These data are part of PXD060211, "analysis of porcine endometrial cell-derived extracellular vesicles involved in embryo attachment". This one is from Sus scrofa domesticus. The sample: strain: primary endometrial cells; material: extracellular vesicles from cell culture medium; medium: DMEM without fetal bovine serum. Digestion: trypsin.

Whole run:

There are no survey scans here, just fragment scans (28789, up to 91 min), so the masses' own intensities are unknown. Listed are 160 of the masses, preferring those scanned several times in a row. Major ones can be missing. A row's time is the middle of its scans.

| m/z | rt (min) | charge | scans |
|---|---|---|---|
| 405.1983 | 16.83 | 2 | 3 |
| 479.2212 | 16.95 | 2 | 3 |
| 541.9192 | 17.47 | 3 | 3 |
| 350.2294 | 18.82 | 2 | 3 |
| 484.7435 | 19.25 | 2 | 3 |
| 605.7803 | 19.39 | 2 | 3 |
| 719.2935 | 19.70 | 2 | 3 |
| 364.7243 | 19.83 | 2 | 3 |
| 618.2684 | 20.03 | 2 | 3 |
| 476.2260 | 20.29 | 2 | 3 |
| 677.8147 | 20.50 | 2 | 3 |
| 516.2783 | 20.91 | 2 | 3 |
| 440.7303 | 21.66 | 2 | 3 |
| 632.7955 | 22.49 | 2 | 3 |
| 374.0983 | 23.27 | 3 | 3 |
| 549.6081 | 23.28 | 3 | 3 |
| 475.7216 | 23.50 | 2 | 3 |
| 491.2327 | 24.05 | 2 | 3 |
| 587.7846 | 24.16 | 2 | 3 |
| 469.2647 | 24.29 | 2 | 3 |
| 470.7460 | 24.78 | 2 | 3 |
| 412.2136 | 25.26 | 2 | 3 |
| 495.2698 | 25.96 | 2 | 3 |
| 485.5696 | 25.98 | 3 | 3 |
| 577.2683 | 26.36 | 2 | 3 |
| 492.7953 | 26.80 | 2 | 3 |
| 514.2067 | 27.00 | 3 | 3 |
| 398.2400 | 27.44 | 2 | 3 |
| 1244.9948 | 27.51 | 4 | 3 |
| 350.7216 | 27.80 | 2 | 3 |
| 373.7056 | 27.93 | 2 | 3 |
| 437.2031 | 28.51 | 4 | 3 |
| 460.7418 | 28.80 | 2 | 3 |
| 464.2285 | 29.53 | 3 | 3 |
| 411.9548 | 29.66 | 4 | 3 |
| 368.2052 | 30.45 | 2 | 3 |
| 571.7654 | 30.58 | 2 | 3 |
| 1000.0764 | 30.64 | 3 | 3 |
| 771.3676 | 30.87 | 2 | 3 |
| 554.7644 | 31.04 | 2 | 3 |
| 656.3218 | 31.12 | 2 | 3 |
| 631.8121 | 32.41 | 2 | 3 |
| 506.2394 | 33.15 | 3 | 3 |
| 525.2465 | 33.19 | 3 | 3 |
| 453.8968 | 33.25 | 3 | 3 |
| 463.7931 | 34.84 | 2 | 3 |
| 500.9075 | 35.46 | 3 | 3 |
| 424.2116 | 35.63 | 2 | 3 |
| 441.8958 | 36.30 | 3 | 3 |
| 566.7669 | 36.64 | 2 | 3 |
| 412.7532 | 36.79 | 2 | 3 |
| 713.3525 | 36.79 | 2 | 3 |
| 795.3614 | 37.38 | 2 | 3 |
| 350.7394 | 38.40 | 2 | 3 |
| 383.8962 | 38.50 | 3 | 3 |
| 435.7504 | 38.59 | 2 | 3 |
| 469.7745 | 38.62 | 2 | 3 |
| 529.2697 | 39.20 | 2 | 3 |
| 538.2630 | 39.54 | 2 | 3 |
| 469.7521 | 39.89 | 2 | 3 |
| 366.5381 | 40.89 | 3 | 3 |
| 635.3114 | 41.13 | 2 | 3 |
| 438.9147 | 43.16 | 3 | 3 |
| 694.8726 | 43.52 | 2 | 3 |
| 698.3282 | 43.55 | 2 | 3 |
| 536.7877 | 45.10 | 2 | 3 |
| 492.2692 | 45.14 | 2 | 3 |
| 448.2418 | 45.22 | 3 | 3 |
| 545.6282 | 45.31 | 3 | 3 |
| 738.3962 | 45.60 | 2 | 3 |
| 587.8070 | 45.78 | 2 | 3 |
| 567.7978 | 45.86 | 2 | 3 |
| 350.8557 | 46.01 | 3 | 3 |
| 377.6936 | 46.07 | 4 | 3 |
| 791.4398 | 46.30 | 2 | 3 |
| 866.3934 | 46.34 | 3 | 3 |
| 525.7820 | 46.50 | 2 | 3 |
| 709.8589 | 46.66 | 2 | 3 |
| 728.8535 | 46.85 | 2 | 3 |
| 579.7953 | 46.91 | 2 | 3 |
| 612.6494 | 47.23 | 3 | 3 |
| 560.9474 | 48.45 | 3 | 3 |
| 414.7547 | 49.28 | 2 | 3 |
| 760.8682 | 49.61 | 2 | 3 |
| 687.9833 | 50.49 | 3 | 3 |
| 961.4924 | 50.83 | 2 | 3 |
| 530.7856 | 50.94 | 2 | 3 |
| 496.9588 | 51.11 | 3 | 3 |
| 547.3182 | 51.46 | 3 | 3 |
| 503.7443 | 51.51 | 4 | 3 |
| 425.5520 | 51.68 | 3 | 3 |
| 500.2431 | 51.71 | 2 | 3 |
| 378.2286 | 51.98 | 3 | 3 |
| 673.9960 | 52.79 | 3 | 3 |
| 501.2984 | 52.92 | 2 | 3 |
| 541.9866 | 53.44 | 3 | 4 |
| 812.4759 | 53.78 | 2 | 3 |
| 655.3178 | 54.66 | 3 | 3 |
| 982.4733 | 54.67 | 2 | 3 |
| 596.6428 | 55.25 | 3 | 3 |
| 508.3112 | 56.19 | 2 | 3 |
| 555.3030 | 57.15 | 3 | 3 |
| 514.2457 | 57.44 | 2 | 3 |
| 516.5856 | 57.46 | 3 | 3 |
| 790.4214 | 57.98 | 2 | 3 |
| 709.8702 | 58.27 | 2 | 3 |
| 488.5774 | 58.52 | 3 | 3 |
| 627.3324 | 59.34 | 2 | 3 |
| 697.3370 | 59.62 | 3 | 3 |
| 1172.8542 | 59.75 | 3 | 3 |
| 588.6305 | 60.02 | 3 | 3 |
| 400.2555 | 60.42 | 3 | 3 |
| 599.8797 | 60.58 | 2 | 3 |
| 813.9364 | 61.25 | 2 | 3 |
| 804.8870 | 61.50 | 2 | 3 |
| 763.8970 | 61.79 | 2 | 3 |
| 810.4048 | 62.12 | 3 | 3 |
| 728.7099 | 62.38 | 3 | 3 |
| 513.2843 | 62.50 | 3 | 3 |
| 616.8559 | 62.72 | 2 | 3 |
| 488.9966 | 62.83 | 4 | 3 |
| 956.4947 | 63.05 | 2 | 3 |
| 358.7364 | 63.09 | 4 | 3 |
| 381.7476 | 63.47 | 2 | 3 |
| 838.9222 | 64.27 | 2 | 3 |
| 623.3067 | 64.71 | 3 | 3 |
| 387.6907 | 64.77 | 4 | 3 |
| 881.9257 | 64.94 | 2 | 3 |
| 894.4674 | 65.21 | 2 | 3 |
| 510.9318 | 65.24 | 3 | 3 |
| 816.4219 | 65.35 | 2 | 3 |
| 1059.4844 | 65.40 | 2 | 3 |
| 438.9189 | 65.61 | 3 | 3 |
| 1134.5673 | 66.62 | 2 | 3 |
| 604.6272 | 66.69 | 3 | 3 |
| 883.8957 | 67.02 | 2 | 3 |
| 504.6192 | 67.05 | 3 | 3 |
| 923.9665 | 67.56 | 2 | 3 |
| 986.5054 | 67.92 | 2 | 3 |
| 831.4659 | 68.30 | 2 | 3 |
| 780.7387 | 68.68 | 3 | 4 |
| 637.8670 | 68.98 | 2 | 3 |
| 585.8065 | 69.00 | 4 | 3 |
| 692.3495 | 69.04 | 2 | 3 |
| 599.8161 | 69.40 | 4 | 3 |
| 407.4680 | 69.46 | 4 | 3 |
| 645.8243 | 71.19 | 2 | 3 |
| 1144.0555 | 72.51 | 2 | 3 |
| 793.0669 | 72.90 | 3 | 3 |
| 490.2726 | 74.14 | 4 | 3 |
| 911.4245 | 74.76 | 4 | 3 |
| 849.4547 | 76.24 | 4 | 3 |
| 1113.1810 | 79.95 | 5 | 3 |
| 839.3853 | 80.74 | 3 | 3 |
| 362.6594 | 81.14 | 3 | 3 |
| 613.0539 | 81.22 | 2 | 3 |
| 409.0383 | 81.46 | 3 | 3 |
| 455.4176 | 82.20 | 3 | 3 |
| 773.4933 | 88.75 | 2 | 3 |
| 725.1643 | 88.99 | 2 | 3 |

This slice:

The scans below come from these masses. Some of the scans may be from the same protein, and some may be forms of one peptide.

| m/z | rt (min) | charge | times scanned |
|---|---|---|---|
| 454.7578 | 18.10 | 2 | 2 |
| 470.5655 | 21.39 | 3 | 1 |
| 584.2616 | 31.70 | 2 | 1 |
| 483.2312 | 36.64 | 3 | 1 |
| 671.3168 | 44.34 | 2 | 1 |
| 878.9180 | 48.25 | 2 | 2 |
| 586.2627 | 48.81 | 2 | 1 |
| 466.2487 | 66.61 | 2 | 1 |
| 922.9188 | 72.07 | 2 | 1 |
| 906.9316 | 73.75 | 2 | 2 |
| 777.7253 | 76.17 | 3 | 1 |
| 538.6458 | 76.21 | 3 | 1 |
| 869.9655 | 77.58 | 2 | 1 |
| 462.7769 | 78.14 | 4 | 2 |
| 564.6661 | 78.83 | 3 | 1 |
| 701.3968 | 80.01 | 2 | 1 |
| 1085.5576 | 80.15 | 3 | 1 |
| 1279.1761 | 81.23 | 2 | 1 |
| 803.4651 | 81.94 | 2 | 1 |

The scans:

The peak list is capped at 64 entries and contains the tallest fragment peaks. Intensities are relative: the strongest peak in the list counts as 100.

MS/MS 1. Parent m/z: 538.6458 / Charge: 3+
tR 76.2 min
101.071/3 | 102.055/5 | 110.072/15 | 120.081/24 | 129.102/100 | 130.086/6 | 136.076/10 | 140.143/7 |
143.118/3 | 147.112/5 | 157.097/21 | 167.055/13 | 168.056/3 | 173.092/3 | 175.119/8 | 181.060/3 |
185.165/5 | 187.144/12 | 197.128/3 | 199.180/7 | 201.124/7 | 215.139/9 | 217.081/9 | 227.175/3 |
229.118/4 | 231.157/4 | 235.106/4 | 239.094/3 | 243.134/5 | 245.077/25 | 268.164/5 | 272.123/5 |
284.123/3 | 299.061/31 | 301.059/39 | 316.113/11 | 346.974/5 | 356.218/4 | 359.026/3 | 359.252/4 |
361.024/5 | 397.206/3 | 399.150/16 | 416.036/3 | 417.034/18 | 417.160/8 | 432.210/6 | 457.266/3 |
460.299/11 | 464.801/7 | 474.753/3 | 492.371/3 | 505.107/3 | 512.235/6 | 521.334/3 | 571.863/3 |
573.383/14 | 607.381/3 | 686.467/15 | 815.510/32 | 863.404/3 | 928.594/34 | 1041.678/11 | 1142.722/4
Peaks accounted for:
175.119 y1 +R
460.299 y3 +TK(prop)
573.383 y4 +L
686.467 y5 +I
815.510 y6 +E
928.594 y7 +I
464.801 y7++
1041.678 y8 +I
521.334 y8++
1142.722 y9 +T
571.863 y9++
607.381 y10++ +A
157.097 b2 +GV
272.123 b3 +D
129.102 a2
316.113 int(DEA)
356.218 int(IIE)
457.266 int(TIIE)
102.055 E immonium
Match: GVDEATIIEILTK(prop)R, probability 0.40 / something else, probability 0.60
From: a variant or close relative of Annexin A1 (ANXA1, P19619), if the peptide is right

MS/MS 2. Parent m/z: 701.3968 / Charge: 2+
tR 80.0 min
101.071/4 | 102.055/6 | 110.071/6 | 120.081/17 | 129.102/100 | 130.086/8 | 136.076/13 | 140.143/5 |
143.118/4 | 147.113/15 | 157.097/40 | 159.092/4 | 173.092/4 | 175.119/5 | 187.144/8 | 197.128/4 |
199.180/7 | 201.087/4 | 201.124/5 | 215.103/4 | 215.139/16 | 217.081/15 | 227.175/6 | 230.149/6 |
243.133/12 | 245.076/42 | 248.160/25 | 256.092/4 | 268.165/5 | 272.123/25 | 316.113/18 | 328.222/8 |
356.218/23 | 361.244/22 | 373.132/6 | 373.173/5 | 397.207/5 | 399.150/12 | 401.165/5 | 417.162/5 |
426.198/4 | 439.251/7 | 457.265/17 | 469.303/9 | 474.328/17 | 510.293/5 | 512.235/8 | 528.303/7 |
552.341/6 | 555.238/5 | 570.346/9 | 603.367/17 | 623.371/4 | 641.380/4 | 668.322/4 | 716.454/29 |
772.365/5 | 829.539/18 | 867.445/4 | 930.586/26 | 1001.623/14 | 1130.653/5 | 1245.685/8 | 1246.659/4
Peaks accounted for:
147.113 y1 +K
248.160 y2 +T
361.244 y3 +L
474.328 y4 +I
603.367 y5 +E
716.454 y6 +I
829.539 y7 +I
930.586 y8 +T
1001.623 y9 +A
1245.685 y11 +DE
157.097 b2 +GV
272.123 b3 +D
401.165 b4 +E
130.086 y1-NH3
230.149 y2-H2O
555.238 b6-H2O
668.322 b7-H2O
129.102 a2
373.173 a4
173.092 int(AT)
187.144 int(TI-CO)
197.128 int(TI-H2O)
199.180 int(II-CO)
201.087 int(EA)
215.103 int(VD)
215.139 int(TI)
217.081 int(DE-CO)
227.175 int(II)
243.133 int(IE)
245.076 int(DE)
316.113 int(DEA)
328.222 int(TII)
356.218 int(IIE)
417.162 int(DEAT)
457.265 int(TIIE)
469.303 int(IIEI)
102.055 E immonium
Match: GVDEATIIEILTK, probability 0.99
From: a variant or close relative of Annexin A1 (ANXA1, P19619)

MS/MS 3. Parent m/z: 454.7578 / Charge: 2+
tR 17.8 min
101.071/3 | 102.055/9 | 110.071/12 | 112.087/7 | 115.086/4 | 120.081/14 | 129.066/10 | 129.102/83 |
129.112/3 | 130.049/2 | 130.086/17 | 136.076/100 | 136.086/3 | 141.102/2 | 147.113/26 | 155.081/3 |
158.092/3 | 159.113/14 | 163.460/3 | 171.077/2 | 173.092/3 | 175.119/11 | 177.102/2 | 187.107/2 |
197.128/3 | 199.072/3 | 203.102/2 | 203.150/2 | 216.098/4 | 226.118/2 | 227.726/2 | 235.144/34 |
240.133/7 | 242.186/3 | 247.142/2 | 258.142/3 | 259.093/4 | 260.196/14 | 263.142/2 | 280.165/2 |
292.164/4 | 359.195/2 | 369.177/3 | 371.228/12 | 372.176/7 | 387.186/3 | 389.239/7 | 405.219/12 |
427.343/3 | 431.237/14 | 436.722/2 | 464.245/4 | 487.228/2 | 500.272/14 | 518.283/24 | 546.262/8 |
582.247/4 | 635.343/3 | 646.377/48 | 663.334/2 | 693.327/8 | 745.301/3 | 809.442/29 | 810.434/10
Peaks accounted for:
147.113 y1 +K
260.196 y2 +L
389.239 y3 +E
518.283 y4 +E
646.377 y5 +K
809.442 y6 +Y
405.219 y6++
263.142 b2 +VY
129.102 y1-H2O
130.086 y1-NH3
242.186 y2-H2O
371.228 y3-H2O
500.272 y4-H2O
235.144 a2
240.133 int(KE-H2O)
258.142 int(KE)
259.093 int(EE)
292.164 int(YK)
369.177 int(KEE-H2O)
372.176 int(EEL)
387.186 int(KEE)
102.055 E immonium
136.076 Y immonium
Match: VYKEELK, probability 0.99
From: Annexin A1 (ANXA1, P19619)

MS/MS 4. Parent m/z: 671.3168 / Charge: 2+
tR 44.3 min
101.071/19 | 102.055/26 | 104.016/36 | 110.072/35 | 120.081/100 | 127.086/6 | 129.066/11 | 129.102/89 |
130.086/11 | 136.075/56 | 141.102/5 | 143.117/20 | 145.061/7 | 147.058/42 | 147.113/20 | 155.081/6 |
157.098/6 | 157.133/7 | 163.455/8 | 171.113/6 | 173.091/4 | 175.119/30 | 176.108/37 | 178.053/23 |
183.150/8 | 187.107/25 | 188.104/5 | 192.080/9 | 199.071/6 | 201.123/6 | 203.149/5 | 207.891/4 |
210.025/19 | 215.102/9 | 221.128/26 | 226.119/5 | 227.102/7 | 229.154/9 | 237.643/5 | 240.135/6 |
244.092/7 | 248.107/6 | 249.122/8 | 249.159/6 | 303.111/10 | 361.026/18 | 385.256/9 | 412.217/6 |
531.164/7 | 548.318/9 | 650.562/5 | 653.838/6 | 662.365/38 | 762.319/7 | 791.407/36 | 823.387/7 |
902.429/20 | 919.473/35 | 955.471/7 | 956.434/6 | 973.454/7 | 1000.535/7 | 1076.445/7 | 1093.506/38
Peaks accounted for:
229.154 y2 +PI
385.256 y3 +R
548.318 y4 +Y
662.365 y5 +N
791.407 y6 +E
919.473 y7 +Q
1093.506 y8 +C[+71.0371]
249.122 b2 +FT
902.429 y7-NH3
221.128 a2
101.071 Q immonium
102.055 E immonium
120.081 F immonium
136.075 Y immonium
Match: FTC[+71.0371]QENYRPI, probability 0.90
From: ADP-ribosyl cyclase/cyclic ADP-ribose hydrolase 1 (CD38, A0A4X1V968)

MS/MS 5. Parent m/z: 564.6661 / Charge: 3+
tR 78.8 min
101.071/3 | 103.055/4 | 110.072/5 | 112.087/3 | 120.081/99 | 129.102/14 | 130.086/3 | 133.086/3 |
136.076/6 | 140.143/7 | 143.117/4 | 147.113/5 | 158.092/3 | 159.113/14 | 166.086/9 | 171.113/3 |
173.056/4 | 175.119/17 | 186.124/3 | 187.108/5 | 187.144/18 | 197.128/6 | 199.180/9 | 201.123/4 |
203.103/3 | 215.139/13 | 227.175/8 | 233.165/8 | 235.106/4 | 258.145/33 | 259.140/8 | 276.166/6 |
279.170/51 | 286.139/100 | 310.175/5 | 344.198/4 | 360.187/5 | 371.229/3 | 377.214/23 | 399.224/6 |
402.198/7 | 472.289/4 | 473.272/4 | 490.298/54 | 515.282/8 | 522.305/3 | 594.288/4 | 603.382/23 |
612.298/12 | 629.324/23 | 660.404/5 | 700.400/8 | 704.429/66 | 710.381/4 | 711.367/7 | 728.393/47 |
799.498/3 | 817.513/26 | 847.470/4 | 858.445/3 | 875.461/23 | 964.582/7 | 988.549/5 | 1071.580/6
Peaks accounted for:
175.119 y1 +R
276.166 y2 +T
377.214 y3 +T
490.298 y4 +L
603.382 y5 +I
704.429 y6 +T
817.513 y7 +I
964.582 y8 +F
186.124 b2 +KG
402.198 b4 +TD
515.282 b5 +L
258.145 b5++
629.324 b6 +N
728.393 b7 +V
875.461 b8 +F
988.549 b9 +I
158.092 y1-NH3
259.140 y2-NH3
360.187 y3-NH3
472.289 y4-H2O
473.272 y4-NH3
799.498 y7-H2O
612.298 b6-NH3
710.381 b7-H2O
711.367 b7-NH3
1071.580 b10-H2O
700.400 b13-NH3++
847.470 a8
187.144 int(IT-CO)
197.128 int(IT-H2O)
199.180 int(IL-CO)
203.103 int(TT)
215.139 int(IT)
227.175 int(IL)
112.087 R-NH3 immonium
120.081 F immonium
Match: KGTDLNVFITILTTR, probability 0.90
From: Annexin A1 (ANXA1, P19619)

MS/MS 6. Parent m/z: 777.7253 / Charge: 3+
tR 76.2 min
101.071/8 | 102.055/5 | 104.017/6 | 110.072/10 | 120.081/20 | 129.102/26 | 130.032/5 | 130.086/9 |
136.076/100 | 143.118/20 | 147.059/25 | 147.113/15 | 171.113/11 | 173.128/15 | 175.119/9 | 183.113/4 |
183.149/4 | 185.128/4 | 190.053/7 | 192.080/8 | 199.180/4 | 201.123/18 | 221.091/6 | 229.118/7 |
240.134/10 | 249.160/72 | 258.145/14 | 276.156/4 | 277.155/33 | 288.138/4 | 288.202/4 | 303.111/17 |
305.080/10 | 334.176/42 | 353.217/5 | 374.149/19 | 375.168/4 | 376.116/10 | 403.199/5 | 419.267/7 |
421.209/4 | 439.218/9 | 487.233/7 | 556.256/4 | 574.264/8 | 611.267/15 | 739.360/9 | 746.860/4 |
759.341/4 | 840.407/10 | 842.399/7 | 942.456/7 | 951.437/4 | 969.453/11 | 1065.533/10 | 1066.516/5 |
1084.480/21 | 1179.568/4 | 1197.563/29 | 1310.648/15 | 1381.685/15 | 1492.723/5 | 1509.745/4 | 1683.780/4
Peaks accounted for:
147.113 y1 +K
276.156 y2 +E
439.218 y3 +Y
611.267 y5 +GD
739.360 y6 +K
840.407 y7 +T
969.453 y8 +E
1084.480 y9 +D
1197.563 y10 +L
1310.648 y11 +I
1381.685 y12 +A
1509.745 y13 +Q
1683.780 y14 +C[+71.0371]
842.399 y14++
942.456 y16++ +SL
277.155 b2 +LY
334.176 b3 +G
129.102 y1-H2O
130.086 y1-NH3
258.145 y2-H2O
421.209 y3-H2O
951.437 y8-H2O
1492.723 y13-NH3
746.860 y13-NH3++
249.160 a2
143.118 int(GI-CO)
171.113 int(GI)
173.128 int(IS-CO)
183.113 int(IS-H2O)
185.128 int(AI)
201.123 int(IS)
221.091 int(YG)
229.118 int(LD)
288.138 int(LC[+71.0371])
303.111 int(C[+71.0371]Q)
374.149 int(C[+71.0371]QA)
375.168 int(SLC[+71.0371])
487.233 int(LC[+71.0371]QA)
101.071 Q immonium
102.055 E immonium
136.076 Y immonium
Match: LYGISLC[+71.0371]QAILDETKGDYEK via the M+1 peak, probability 0.90
From: Annexin A1 (ANXA1, P19619)

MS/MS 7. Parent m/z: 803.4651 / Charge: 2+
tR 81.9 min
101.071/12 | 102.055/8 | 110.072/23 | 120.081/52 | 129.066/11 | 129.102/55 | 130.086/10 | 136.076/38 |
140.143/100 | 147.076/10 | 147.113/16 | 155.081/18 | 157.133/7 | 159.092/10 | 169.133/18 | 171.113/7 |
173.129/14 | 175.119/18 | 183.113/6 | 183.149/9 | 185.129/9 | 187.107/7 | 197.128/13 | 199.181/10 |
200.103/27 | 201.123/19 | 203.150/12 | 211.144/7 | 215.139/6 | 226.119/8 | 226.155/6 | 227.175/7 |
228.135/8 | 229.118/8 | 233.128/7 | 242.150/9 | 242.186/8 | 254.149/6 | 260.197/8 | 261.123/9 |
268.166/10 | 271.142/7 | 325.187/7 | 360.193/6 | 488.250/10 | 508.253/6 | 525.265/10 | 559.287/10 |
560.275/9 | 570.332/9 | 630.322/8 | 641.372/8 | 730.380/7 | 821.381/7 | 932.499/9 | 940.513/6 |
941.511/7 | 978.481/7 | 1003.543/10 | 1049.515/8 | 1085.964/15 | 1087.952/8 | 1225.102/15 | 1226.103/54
Peaks accounted for: no assignments
Match: no confident match

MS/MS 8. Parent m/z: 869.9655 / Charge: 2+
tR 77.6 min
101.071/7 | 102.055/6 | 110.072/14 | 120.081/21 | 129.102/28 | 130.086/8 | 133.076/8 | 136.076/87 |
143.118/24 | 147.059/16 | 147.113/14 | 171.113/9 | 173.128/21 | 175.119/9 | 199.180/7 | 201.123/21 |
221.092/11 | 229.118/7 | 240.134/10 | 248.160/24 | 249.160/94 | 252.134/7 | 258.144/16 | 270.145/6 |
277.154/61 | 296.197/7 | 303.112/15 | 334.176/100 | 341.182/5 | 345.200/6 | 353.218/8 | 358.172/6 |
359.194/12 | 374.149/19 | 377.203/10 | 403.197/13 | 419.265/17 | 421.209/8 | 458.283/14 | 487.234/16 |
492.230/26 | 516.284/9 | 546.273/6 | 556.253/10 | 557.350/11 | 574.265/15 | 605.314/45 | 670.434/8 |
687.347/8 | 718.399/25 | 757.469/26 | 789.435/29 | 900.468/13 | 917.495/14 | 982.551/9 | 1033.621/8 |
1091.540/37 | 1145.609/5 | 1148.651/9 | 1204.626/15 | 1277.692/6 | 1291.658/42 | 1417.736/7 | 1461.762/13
Peaks accounted for:
147.113 y1 +K
248.160 y2 +T
377.203 y3 +E
492.230 y4 +D
605.314 y5 +L
718.399 y6 +I
789.435 y7 +A
917.495 y8 +Q
1091.540 y9 +C[+71.0371]
546.273 y9++
1204.626 y10 +L
1291.658 y11 +S
1461.762 y13 +GI
277.154 b2 +LY
334.176 b3 +G
129.102 y1-H2O
130.086 y1-NH3
359.194 y3-H2O
900.468 y8-NH3
516.284 b5-H2O
249.160 a2
143.118 int(GI-CO)
171.113 int(GI)
173.128 int(IS-CO)
201.123 int(IS)
221.092 int(YG)
229.118 int(LD)
240.134 int(GIS-H2O)
258.144 int(GIS)
303.112 int(C[+71.0371]Q)
374.149 int(C[+71.0371]QA)
421.209 int(YGIS)
487.234 int(LC[+71.0371]QA)
101.071 Q immonium
102.055 E immonium
136.076 Y immonium
Match: LYGISLC[+71.0371]QAILDETK via the M+1 peak, probability 0.90
From: Annexin A1 (ANXA1, P19619)

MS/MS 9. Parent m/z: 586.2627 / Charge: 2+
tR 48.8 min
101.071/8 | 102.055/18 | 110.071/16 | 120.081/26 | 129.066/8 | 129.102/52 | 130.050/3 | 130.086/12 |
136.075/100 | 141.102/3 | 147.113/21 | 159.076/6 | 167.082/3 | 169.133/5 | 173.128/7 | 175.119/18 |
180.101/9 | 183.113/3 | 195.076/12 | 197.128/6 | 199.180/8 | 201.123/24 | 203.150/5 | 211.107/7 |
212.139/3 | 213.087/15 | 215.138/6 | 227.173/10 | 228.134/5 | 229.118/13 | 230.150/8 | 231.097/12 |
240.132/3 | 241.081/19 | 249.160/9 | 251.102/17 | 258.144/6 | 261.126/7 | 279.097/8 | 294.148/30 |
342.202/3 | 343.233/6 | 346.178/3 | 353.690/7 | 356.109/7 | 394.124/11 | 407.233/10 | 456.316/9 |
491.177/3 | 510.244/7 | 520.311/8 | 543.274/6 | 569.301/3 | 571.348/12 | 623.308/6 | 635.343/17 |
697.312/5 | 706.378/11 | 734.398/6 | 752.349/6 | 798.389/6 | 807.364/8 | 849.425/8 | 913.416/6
Peaks accounted for:
147.113 y1 +K
294.148 y2 +M(ox)
407.233 y3 +L
520.311 y4 +L
635.343 y5 +D
913.416 y7 +DY
129.102 y1-H2O
130.086 y1-NH3
230.150 y2-CH4SO
343.233 y3-CH4SO
456.316 y4-CH4SO
571.348 y5-CH4SO
241.081 b2-H2O
356.109 b3-H2O
102.055 a1
231.097 a2
342.202 int(DLL)
394.124 int(DYD)
136.075 Y immonium
Match: EEDYDLLM(ox)K, probability 0.99
From: ADP-ribosyl cyclase/cyclic ADP-ribose hydrolase 1 (CD38, A0A4X1V968)

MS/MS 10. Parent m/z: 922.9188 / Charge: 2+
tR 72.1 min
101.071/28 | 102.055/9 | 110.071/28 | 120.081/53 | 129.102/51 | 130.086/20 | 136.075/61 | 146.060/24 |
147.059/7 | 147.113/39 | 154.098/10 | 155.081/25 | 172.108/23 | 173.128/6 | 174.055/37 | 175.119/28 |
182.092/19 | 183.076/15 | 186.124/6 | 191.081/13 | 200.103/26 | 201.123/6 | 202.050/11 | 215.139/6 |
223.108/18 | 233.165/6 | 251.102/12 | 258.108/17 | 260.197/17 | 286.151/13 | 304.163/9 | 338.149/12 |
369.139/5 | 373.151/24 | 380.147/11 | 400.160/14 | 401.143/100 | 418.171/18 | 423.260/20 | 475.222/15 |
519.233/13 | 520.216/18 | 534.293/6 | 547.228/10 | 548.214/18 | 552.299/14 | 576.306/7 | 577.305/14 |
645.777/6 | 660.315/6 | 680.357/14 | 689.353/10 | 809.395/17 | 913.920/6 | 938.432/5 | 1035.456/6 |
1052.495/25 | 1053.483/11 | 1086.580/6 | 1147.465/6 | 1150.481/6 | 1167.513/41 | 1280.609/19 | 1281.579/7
Peaks accounted for:
147.113 y1 +K
260.197 y2 +I
423.260 y3 +Y
552.299 y4 +E
680.357 y5 +Q
809.395 y6 +E
938.432 y7 +E
1052.495 y8 +N
1167.513 y9 +D
1280.609 y10 +I
200.103 b2 +QA
418.171 b3 +W(diox)
129.102 y1-H2O
130.086 y1-NH3
534.293 y4-H2O
1035.456 y8-NH3
1150.481 y9-NH3
182.092 b2-H2O
183.076 b2-NH3
400.160 b3-H2O
401.143 b3-NH3
547.228 b4-H2O
548.214 b4-NH3
660.315 b5-H2O
1147.465 b9-H2O
101.071 a1
172.108 a2
913.920 precursor-H2O++
258.108 int(EQ)
102.055 E immonium
120.081 F immonium
136.075 Y immonium
Match: QAW(diox)FIDNEEQEYIK, probability 0.90
From: Annexin A1 (ANXA1, P19619)

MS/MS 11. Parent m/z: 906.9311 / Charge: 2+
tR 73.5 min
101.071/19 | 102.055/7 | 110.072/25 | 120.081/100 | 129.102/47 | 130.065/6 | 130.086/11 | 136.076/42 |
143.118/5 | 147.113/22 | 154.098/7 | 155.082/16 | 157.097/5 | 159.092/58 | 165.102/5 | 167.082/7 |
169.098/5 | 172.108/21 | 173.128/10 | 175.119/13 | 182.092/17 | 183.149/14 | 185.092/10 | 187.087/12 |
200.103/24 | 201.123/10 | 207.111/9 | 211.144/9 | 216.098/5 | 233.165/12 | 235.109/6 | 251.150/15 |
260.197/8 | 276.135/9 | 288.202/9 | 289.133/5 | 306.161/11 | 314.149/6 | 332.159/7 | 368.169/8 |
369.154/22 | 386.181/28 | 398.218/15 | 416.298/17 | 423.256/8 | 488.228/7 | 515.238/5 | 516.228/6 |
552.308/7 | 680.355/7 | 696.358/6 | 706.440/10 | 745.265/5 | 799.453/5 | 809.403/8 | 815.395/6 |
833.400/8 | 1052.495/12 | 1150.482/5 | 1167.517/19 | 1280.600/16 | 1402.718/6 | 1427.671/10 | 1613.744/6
Compared with scan 10, this peptide measures about 31.98 Da lighter. Recurring here: that scan's y2, y3, y4, y5, y6, y8, y9 and y10.
Peaks accounted for:
147.113 y1 +K
260.197 y2 +I
423.256 y3 +Y
552.308 y4 +E
680.355 y5 +Q
809.403 y6 +E
1052.495 y8 +NE
1167.517 y9 +D
1280.600 y10 +I
1427.671 y11 +F
1613.744 y12 +W
200.103 b2 +QA
386.181 b3 +W
129.102 y1-H2O
130.086 y1-NH3
1150.482 y9-NH3
182.092 b2-H2O
368.169 b3-H2O
369.154 b3-NH3
515.238 b4-H2O
516.228 b4-NH3
101.071 a1
172.108 a2
102.055 E immonium
120.081 F immonium
136.076 Y immonium
159.092 W immonium
Match: QAWFIDNEEQEYIK, probability 0.90
From: Annexin A1 (ANXA1, P19619)

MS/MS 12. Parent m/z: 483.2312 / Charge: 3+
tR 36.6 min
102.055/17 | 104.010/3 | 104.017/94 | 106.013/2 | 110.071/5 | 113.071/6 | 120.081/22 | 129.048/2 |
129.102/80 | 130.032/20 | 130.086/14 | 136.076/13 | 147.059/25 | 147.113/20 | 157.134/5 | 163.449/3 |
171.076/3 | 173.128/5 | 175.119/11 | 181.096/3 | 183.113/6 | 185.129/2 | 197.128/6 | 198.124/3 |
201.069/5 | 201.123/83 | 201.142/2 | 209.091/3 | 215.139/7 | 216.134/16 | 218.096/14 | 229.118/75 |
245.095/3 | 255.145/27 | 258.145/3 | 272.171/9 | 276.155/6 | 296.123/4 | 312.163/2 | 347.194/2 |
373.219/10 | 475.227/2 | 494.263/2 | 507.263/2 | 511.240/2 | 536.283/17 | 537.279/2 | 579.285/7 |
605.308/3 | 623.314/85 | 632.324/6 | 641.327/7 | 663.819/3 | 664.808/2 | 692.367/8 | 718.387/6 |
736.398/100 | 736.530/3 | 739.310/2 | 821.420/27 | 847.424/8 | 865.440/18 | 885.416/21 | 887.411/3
Peaks accounted for:
147.113 y1 +K
276.155 y2 +E
347.194 y3 +A
494.263 y4 +F
641.327 y5 +F
885.416 y7 +PM[+15.9949]
507.263 y8++ +K
129.102 y1-H2O
130.086 y1-NH3
258.145 y2-H2O
623.314 y5-H2O
312.163 y5-H2O++
821.420 y7-CH4SO
147.059 a1
218.096 a2
739.310 int(PM[+15.9949]FFAE)
102.055 E immonium
120.081 F immonium
Match: C[+71.0371]ATSKPM[+15.9949]FFAEK via the M+1 peak, probability 0.90
From: Annexin A1 (ANXA1, P19619)

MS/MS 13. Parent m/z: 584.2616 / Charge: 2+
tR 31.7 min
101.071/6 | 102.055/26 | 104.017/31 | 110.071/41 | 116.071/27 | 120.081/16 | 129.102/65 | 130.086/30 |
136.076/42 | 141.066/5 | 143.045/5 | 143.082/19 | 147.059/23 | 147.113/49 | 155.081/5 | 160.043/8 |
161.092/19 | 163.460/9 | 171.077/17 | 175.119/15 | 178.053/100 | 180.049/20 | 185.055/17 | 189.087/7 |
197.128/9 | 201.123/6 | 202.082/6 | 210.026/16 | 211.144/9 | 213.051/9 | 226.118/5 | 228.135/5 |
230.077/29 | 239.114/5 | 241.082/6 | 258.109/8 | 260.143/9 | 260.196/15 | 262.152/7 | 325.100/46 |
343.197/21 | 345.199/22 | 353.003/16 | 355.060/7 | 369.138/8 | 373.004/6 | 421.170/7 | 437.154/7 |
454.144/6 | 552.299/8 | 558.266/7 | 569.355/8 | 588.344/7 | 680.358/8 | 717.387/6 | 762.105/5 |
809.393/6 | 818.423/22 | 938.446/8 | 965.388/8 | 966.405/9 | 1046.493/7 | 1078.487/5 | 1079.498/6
Compared with scan 11, the neutral mass is about 645.34 Da lighter. Recurring here: scan 11's y1, y2, y4, y5 and y6.
Peaks accounted for:
147.113 y1 +K
260.196 y2 +I
552.299 y4 +EY
680.358 y5 +Q
809.393 y6 +E
938.446 y7 +E
230.077 b2 +DN
129.102 y1-H2O
130.086 y1-NH3
213.051 b2-NH3
202.082 a2
421.170 int(QEY)
101.071 Q immonium
102.055 E immonium
136.076 Y immonium
Match: DNEEQEYIK, probability 0.99
From: Annexin A1 (ANXA1, P19619)

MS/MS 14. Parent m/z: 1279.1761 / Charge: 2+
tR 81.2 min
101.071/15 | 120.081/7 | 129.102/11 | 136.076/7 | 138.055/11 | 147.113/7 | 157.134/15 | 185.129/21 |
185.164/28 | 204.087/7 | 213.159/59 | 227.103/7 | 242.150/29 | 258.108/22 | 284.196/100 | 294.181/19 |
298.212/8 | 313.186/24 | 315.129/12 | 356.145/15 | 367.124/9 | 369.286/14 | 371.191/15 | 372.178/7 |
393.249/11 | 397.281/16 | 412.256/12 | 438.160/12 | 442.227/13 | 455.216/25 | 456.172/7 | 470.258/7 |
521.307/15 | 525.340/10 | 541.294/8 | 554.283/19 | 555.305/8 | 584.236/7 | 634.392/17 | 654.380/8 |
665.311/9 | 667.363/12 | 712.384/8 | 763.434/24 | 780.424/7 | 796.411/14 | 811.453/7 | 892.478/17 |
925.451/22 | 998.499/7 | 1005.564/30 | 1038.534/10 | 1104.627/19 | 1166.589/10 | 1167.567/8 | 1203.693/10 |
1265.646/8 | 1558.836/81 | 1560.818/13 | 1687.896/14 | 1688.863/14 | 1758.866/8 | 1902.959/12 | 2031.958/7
Peaks accounted for:
147.113 y1 +K
294.181 y2 +F
393.249 y3 +V
521.307 y4 +Q
634.392 y5 +L
763.434 y6 +E
892.478 y7 +E
1005.564 y8 +L
1104.627 y9 +V
1203.693 y10 +V
1558.836 y13 +PEE
1902.959 y17
213.159 b2 +VI
284.196 b3 +A
397.281 b4 +L
525.340 b5 +Q
654.380 b6 +E
129.102 y1-H2O
780.424 b8-H2O
185.164 a2
369.286 a4
157.134 int(IA-CO)
185.129 int(IA)
227.103 int(EP)
242.150 int(LQ)
258.108 int(QE)
298.212 int(IAL)
313.186 int(ALQ)
315.129 int(QEG)
356.145 int(EPE)
371.191 int(LQE)
372.178 int(LEE)
442.227 int(ALQE)
455.216 int(PEEV)
470.258 int(ELQV)
554.283 int(PEEVV)
667.363 int(PEEVVL)
101.071 Q immonium
120.081 F immonium
Match: VIALQEGSAEPEEVVLEELQVFK via the M+1 peak, probability 0.99
From: Semaphorin-3G (A0A480F0Y7)

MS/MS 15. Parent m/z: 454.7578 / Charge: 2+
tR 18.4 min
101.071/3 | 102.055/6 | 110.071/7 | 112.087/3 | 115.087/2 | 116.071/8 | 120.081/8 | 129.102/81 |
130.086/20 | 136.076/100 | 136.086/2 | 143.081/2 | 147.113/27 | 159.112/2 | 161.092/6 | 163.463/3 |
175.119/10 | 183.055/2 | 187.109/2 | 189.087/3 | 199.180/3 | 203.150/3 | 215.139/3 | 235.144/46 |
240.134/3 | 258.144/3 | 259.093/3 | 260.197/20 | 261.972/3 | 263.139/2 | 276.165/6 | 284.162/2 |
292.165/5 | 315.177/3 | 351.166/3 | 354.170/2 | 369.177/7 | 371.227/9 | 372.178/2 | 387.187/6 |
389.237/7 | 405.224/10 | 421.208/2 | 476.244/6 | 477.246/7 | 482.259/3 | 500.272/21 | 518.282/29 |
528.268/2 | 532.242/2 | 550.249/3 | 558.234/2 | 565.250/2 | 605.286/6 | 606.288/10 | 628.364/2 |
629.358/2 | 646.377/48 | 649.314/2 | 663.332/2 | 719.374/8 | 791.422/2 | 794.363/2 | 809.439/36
Same precursor as scan 3. Recurring here: scan 3's b2, y1, y2, y3, y4, y5, y6 and y6++.
Peaks accounted for:
147.113 y1 +K
260.197 y2 +L
389.237 y3 +E
518.282 y4 +E
646.377 y5 +K
809.439 y6 +Y
405.224 y6++
263.139 b2 +VY
649.314 b5 +KEE
129.102 y1-H2O
130.086 y1-NH3
371.227 y3-H2O
500.272 y4-H2O
628.364 y5-H2O
315.177 y5-NH3++
791.422 y6-H2O
235.144 a2
240.134 int(KE-H2O)
258.144 int(KE)
259.093 int(EE)
292.165 int(YK)
369.177 int(KEE-H2O)
372.178 int(EEL)
387.187 int(KEE)
421.208 int(YKE)
550.249 int(YKEE)
102.055 E immonium
136.076 Y immonium
Match: VYKEELK, probability 0.99
From: Annexin A1 (ANXA1, P19619)

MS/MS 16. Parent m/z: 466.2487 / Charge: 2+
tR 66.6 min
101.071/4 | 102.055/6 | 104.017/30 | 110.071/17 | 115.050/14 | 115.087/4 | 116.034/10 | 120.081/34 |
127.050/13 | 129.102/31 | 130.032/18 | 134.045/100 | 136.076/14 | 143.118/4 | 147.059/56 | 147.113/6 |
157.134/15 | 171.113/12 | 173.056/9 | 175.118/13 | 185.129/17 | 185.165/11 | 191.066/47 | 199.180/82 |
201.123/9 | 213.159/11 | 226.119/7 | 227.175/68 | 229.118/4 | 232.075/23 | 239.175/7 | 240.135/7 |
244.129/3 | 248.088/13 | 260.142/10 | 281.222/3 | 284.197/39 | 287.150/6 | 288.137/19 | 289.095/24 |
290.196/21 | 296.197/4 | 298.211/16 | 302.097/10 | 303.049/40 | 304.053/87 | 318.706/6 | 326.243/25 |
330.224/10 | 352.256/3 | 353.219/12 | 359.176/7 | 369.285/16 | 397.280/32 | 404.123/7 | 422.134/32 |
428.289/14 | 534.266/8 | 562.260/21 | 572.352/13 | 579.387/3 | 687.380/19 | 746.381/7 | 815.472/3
Peaks accounted for:
134.045 y1 +D
191.066 y2 +G
248.088 y3 +G
422.134 y4 +C[+71.0371]
227.175 b2 +IL
326.243 b3 +V
397.280 b4 +A
116.034 y1-H2O
173.056 y2-H2O
404.123 y4-H2O
199.180 a2
369.285 a4
284.197 int(LVA)
289.095 int(C[+71.0371]GG)
359.176 int(ALC[+71.0371])
Match: ILVALC[+71.0371]GGD, probability 0.90
From: Annexin A1 (ANXA1, P19619)

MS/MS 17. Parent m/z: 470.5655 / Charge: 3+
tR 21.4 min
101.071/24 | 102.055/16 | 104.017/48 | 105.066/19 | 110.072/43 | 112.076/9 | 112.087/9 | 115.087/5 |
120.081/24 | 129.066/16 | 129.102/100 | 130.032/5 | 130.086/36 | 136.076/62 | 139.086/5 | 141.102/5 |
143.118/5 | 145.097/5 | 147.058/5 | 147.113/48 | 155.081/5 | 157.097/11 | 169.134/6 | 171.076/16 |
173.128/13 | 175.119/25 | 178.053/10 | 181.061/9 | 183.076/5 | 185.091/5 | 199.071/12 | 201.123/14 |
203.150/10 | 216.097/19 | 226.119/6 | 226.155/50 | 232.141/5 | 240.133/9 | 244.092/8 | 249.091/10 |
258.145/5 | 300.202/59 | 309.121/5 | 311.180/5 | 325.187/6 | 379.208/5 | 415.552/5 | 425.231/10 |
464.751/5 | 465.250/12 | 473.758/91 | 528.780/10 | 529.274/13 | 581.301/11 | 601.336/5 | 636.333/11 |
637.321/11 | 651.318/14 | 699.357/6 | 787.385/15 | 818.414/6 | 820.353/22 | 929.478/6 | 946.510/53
Peaks accounted for:
147.113 y1 +K
636.333 y6
425.231 y8++ +GR
946.510 y9 +P
473.758 y9++
581.301 y11++ +SQ
249.091 b2 +M(ox)T
129.102 y1-H2O
130.086 y1-NH3
929.478 y9-NH3
464.751 y9-H2O++
465.250 y9-NH3++
528.780 y10-H2O++
529.274 y10-NH3++
185.091 b2-CH4SO
311.180 int(PGR)
101.071 Q immonium
112.087 R-NH3 immonium
120.081 F immonium
Match: M(ox)TSQPGRPFGSTK, probability 0.70 / something else, probability 0.30
From: Semaphorin-3G (A0A480F0Y7), if the peptide is right

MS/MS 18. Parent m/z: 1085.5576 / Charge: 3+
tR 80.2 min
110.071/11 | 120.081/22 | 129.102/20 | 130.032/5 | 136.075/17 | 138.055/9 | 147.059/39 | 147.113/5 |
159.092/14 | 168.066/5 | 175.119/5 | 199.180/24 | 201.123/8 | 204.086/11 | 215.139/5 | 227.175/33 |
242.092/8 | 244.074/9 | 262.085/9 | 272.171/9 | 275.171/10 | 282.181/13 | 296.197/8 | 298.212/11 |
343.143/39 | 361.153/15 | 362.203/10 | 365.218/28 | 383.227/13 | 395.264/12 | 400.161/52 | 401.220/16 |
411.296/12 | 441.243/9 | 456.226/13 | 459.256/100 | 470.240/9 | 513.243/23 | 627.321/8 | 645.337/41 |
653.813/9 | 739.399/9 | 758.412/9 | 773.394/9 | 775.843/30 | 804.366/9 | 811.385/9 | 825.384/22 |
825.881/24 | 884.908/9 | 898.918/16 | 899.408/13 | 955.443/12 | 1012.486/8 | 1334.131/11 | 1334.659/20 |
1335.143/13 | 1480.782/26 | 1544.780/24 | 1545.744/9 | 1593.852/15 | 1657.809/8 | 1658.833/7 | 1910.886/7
Peaks accounted for:
147.113 y1 +K
275.171 y3 +AG
362.203 y4 +S
459.256 y5 +P
645.337 y6 +W
758.412 y7 +L
1334.659 y25++
227.175 b2 +LL
401.220 b3 +C[+71.0371]
129.102 y1-H2O
441.243 y5-H2O
627.321 y6-H2O
470.240 b4-H2O
1545.744 b29-H2O++
199.180 a2
343.143 int(C[+71.0371]SV-H2O)
361.153 int(C[+71.0371]SV)
400.161 int(HFN[+0.9840])
110.071 H immonium
120.081 F immonium
159.092 W immonium
Match: LLC[+71.0371]SVPGPGGAETHFN[+0.9840]QLEDVFLLWPSAGK, probability 0.45 / LLC[+71.0371]SVPGPGGAETHFNQLEDVFLLWPSAGK via the M+1 peak, probability 0.30 / LLC[+71.0371]SVPGPGGAETHFNQ[+0.9840]LEDVFLLWPSAGK, probability 0.15
The extra dalton could be deamidation or an isotope peak.
From: Semaphorin-3G (A0A480F0Y7)

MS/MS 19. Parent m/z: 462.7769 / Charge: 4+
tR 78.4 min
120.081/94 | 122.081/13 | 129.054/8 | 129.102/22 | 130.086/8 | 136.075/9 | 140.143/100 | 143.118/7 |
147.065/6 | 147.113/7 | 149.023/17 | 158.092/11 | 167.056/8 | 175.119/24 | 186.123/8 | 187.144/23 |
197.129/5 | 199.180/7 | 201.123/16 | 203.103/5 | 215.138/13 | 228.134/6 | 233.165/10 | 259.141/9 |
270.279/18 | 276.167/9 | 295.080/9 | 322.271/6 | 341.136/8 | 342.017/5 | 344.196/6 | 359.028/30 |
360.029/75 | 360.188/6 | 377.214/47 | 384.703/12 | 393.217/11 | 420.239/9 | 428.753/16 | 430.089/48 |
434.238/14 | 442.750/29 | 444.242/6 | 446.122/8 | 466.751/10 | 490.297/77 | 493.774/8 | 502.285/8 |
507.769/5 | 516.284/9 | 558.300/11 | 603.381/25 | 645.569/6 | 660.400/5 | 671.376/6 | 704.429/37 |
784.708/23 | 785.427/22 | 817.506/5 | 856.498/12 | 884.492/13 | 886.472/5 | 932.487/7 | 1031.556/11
Against scan 5, this peptide measures about 156.10 Da heavier. The peaks in common include that scan's y1, y2, y3, y4, y5, y6 and y7. Moved by the same mass: scan 5's b4 to 558.300 (b5 here), b5 to 671.376 (b6 here), b6 to 785.427 (b7 here), b7 to 884.492 (b8 here), b8 to 1031.556 (b9 here).
Peaks accounted for:
175.119 y1 +R
276.167 y2 +T
377.214 y3 +T
490.297 y4 +L
603.381 y5 +I
704.429 y6 +T
817.506 y7 +I
558.300 b5
671.376 b6 +L
785.427 b7 +N
393.217 b7++
884.492 b8 +V
442.750 b8++
1031.556 b9 +F
516.284 b9++
158.092 y1-NH3
259.141 y2-NH3
360.188 y3-NH3
384.703 b7-NH3++
434.238 b8-NH3++
507.769 b9-NH3++
856.498 a8
186.123 int(KG)
187.144 int(IT-CO)
197.129 int(IT-H2O)
203.103 int(TT)
215.138 int(IT)
228.134 int(LN)
120.081 F immonium
Match: RKGTDLNVFITILTTR, probability 0.90
From: Annexin A1 (ANXA1, P19619)

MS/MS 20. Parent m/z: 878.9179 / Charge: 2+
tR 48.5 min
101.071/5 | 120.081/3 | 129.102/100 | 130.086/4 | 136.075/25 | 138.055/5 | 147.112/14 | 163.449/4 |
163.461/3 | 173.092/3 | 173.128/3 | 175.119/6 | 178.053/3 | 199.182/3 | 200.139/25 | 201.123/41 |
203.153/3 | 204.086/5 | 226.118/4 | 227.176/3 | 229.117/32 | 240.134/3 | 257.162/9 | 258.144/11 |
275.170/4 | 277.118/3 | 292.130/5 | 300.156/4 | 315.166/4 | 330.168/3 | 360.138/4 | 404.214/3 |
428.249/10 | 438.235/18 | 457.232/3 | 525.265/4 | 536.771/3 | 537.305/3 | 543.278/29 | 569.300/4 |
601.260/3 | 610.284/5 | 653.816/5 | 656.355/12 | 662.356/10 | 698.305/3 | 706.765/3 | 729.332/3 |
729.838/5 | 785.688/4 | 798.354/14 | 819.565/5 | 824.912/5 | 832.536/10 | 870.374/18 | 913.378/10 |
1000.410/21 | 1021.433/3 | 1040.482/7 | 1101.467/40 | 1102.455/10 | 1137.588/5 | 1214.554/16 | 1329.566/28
Peaks accounted for:
147.112 y1 +K
275.170 y2 +Q
438.235 y3 +Y
610.284 y5 +GD
798.354 y7 +TS
913.378 y8 +D
1000.410 y9 +S
1101.467 y10 +T
1214.554 y11 +I
1329.566 y12 +D
729.332 y13++ +K
229.117 b2 +DL
300.156 b3 +A
428.249 b4 +K
543.278 b5 +D
656.355 b6 +I
129.102 y1-H2O
130.086 y1-NH3
257.162 y2-H2O
258.144 y2-NH3
525.265 b5-H2O
201.123 a2
200.139 int(AK)
292.130 int(YQ)
315.166 int(AKD)
101.071 Q immonium
136.075 Y immonium
729.838 y13++ iso1
Match: DLAKDITSDTSGDYQK, probability 0.99
From: Annexin A1 (ANXA1, P19619)

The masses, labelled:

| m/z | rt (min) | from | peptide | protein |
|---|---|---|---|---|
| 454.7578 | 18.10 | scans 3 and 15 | VYKEELK | ANXA1 |
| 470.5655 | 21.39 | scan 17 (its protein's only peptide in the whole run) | M(ox)TSQPGRPFGSTK (uncertain) | Semaphorin-3G (A0A480F0Y7), if the peptide is right (rests on one peptide) |
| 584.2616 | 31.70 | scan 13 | DNEEQEYIK | ANXA1 |
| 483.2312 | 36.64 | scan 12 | C[+71.0371]ATSKPM[+15.9949]FFAEK via the M+1 peak | ANXA1 |
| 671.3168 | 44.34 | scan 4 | FTC[+71.0371]QENYRPI | CD38 |
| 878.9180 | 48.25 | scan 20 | DLAKDITSDTSGDYQK | ANXA1 |
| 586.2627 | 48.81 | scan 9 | EEDYDLLM(ox)K | CD38 |
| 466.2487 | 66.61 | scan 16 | ILVALC[+71.0371]GGD | ANXA1 |
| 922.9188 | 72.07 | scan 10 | QAW(diox)FIDNEEQEYIK | ANXA1 |
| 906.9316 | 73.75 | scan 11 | QAWFIDNEEQEYIK | ANXA1 |
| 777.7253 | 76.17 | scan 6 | LYGISLC[+71.0371]QAILDETKGDYEK via the M+1 peak | ANXA1 |
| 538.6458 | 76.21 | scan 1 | GVDEATIIEILTK(prop)R (only a guess) | a variant or close relative of ANXA1, if the peptide is right |
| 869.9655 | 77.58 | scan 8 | LYGISLC[+71.0371]QAILDETK via the M+1 peak | ANXA1 |
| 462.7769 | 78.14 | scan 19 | RKGTDLNVFITILTTR | ANXA1 |
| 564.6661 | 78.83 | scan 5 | KGTDLNVFITILTTR | ANXA1 |
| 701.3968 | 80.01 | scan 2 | GVDEATIIEILTK | a variant or close relative of ANXA1 |
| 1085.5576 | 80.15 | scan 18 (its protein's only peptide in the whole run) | LLC[+71.0371]SVPGPGGAETHFN[+0.9840]QLEDVFLLWPSAGK (uncertain) | Semaphorin-3G (A0A480F0Y7) (rests on one peptide) |
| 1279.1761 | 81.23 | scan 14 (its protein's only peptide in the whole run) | VIALQEGSAEPEEVVLEELQVFK via the M+1 peak | Semaphorin-3G (A0A480F0Y7) (rests on one peptide) |
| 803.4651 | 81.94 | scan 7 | no label | - |

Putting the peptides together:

- Scans 2, 3, 5, 6, 8, 10, 11, 12, 13, 15, 16, 19 and 20: 11 peptides of Annexin A1 (ANXA1, P19619) or of its close relatives. Scan 1 may belong here too.
- Scans 4 and 9: 2 peptides of ADP-ribosyl cyclase/cyclic ADP-ribose hydrolase 1 (CD38, A0A4X1V968). These scans cover residues 108-116 and 277-286 of its 286 residues.
- Scans 14 and 18: 2 peptides of Semaphorin-3G (A0A480F0Y7). These scans cover residues 290-319 and 464-486 of its 771 residues. Scan 17 may belong here too.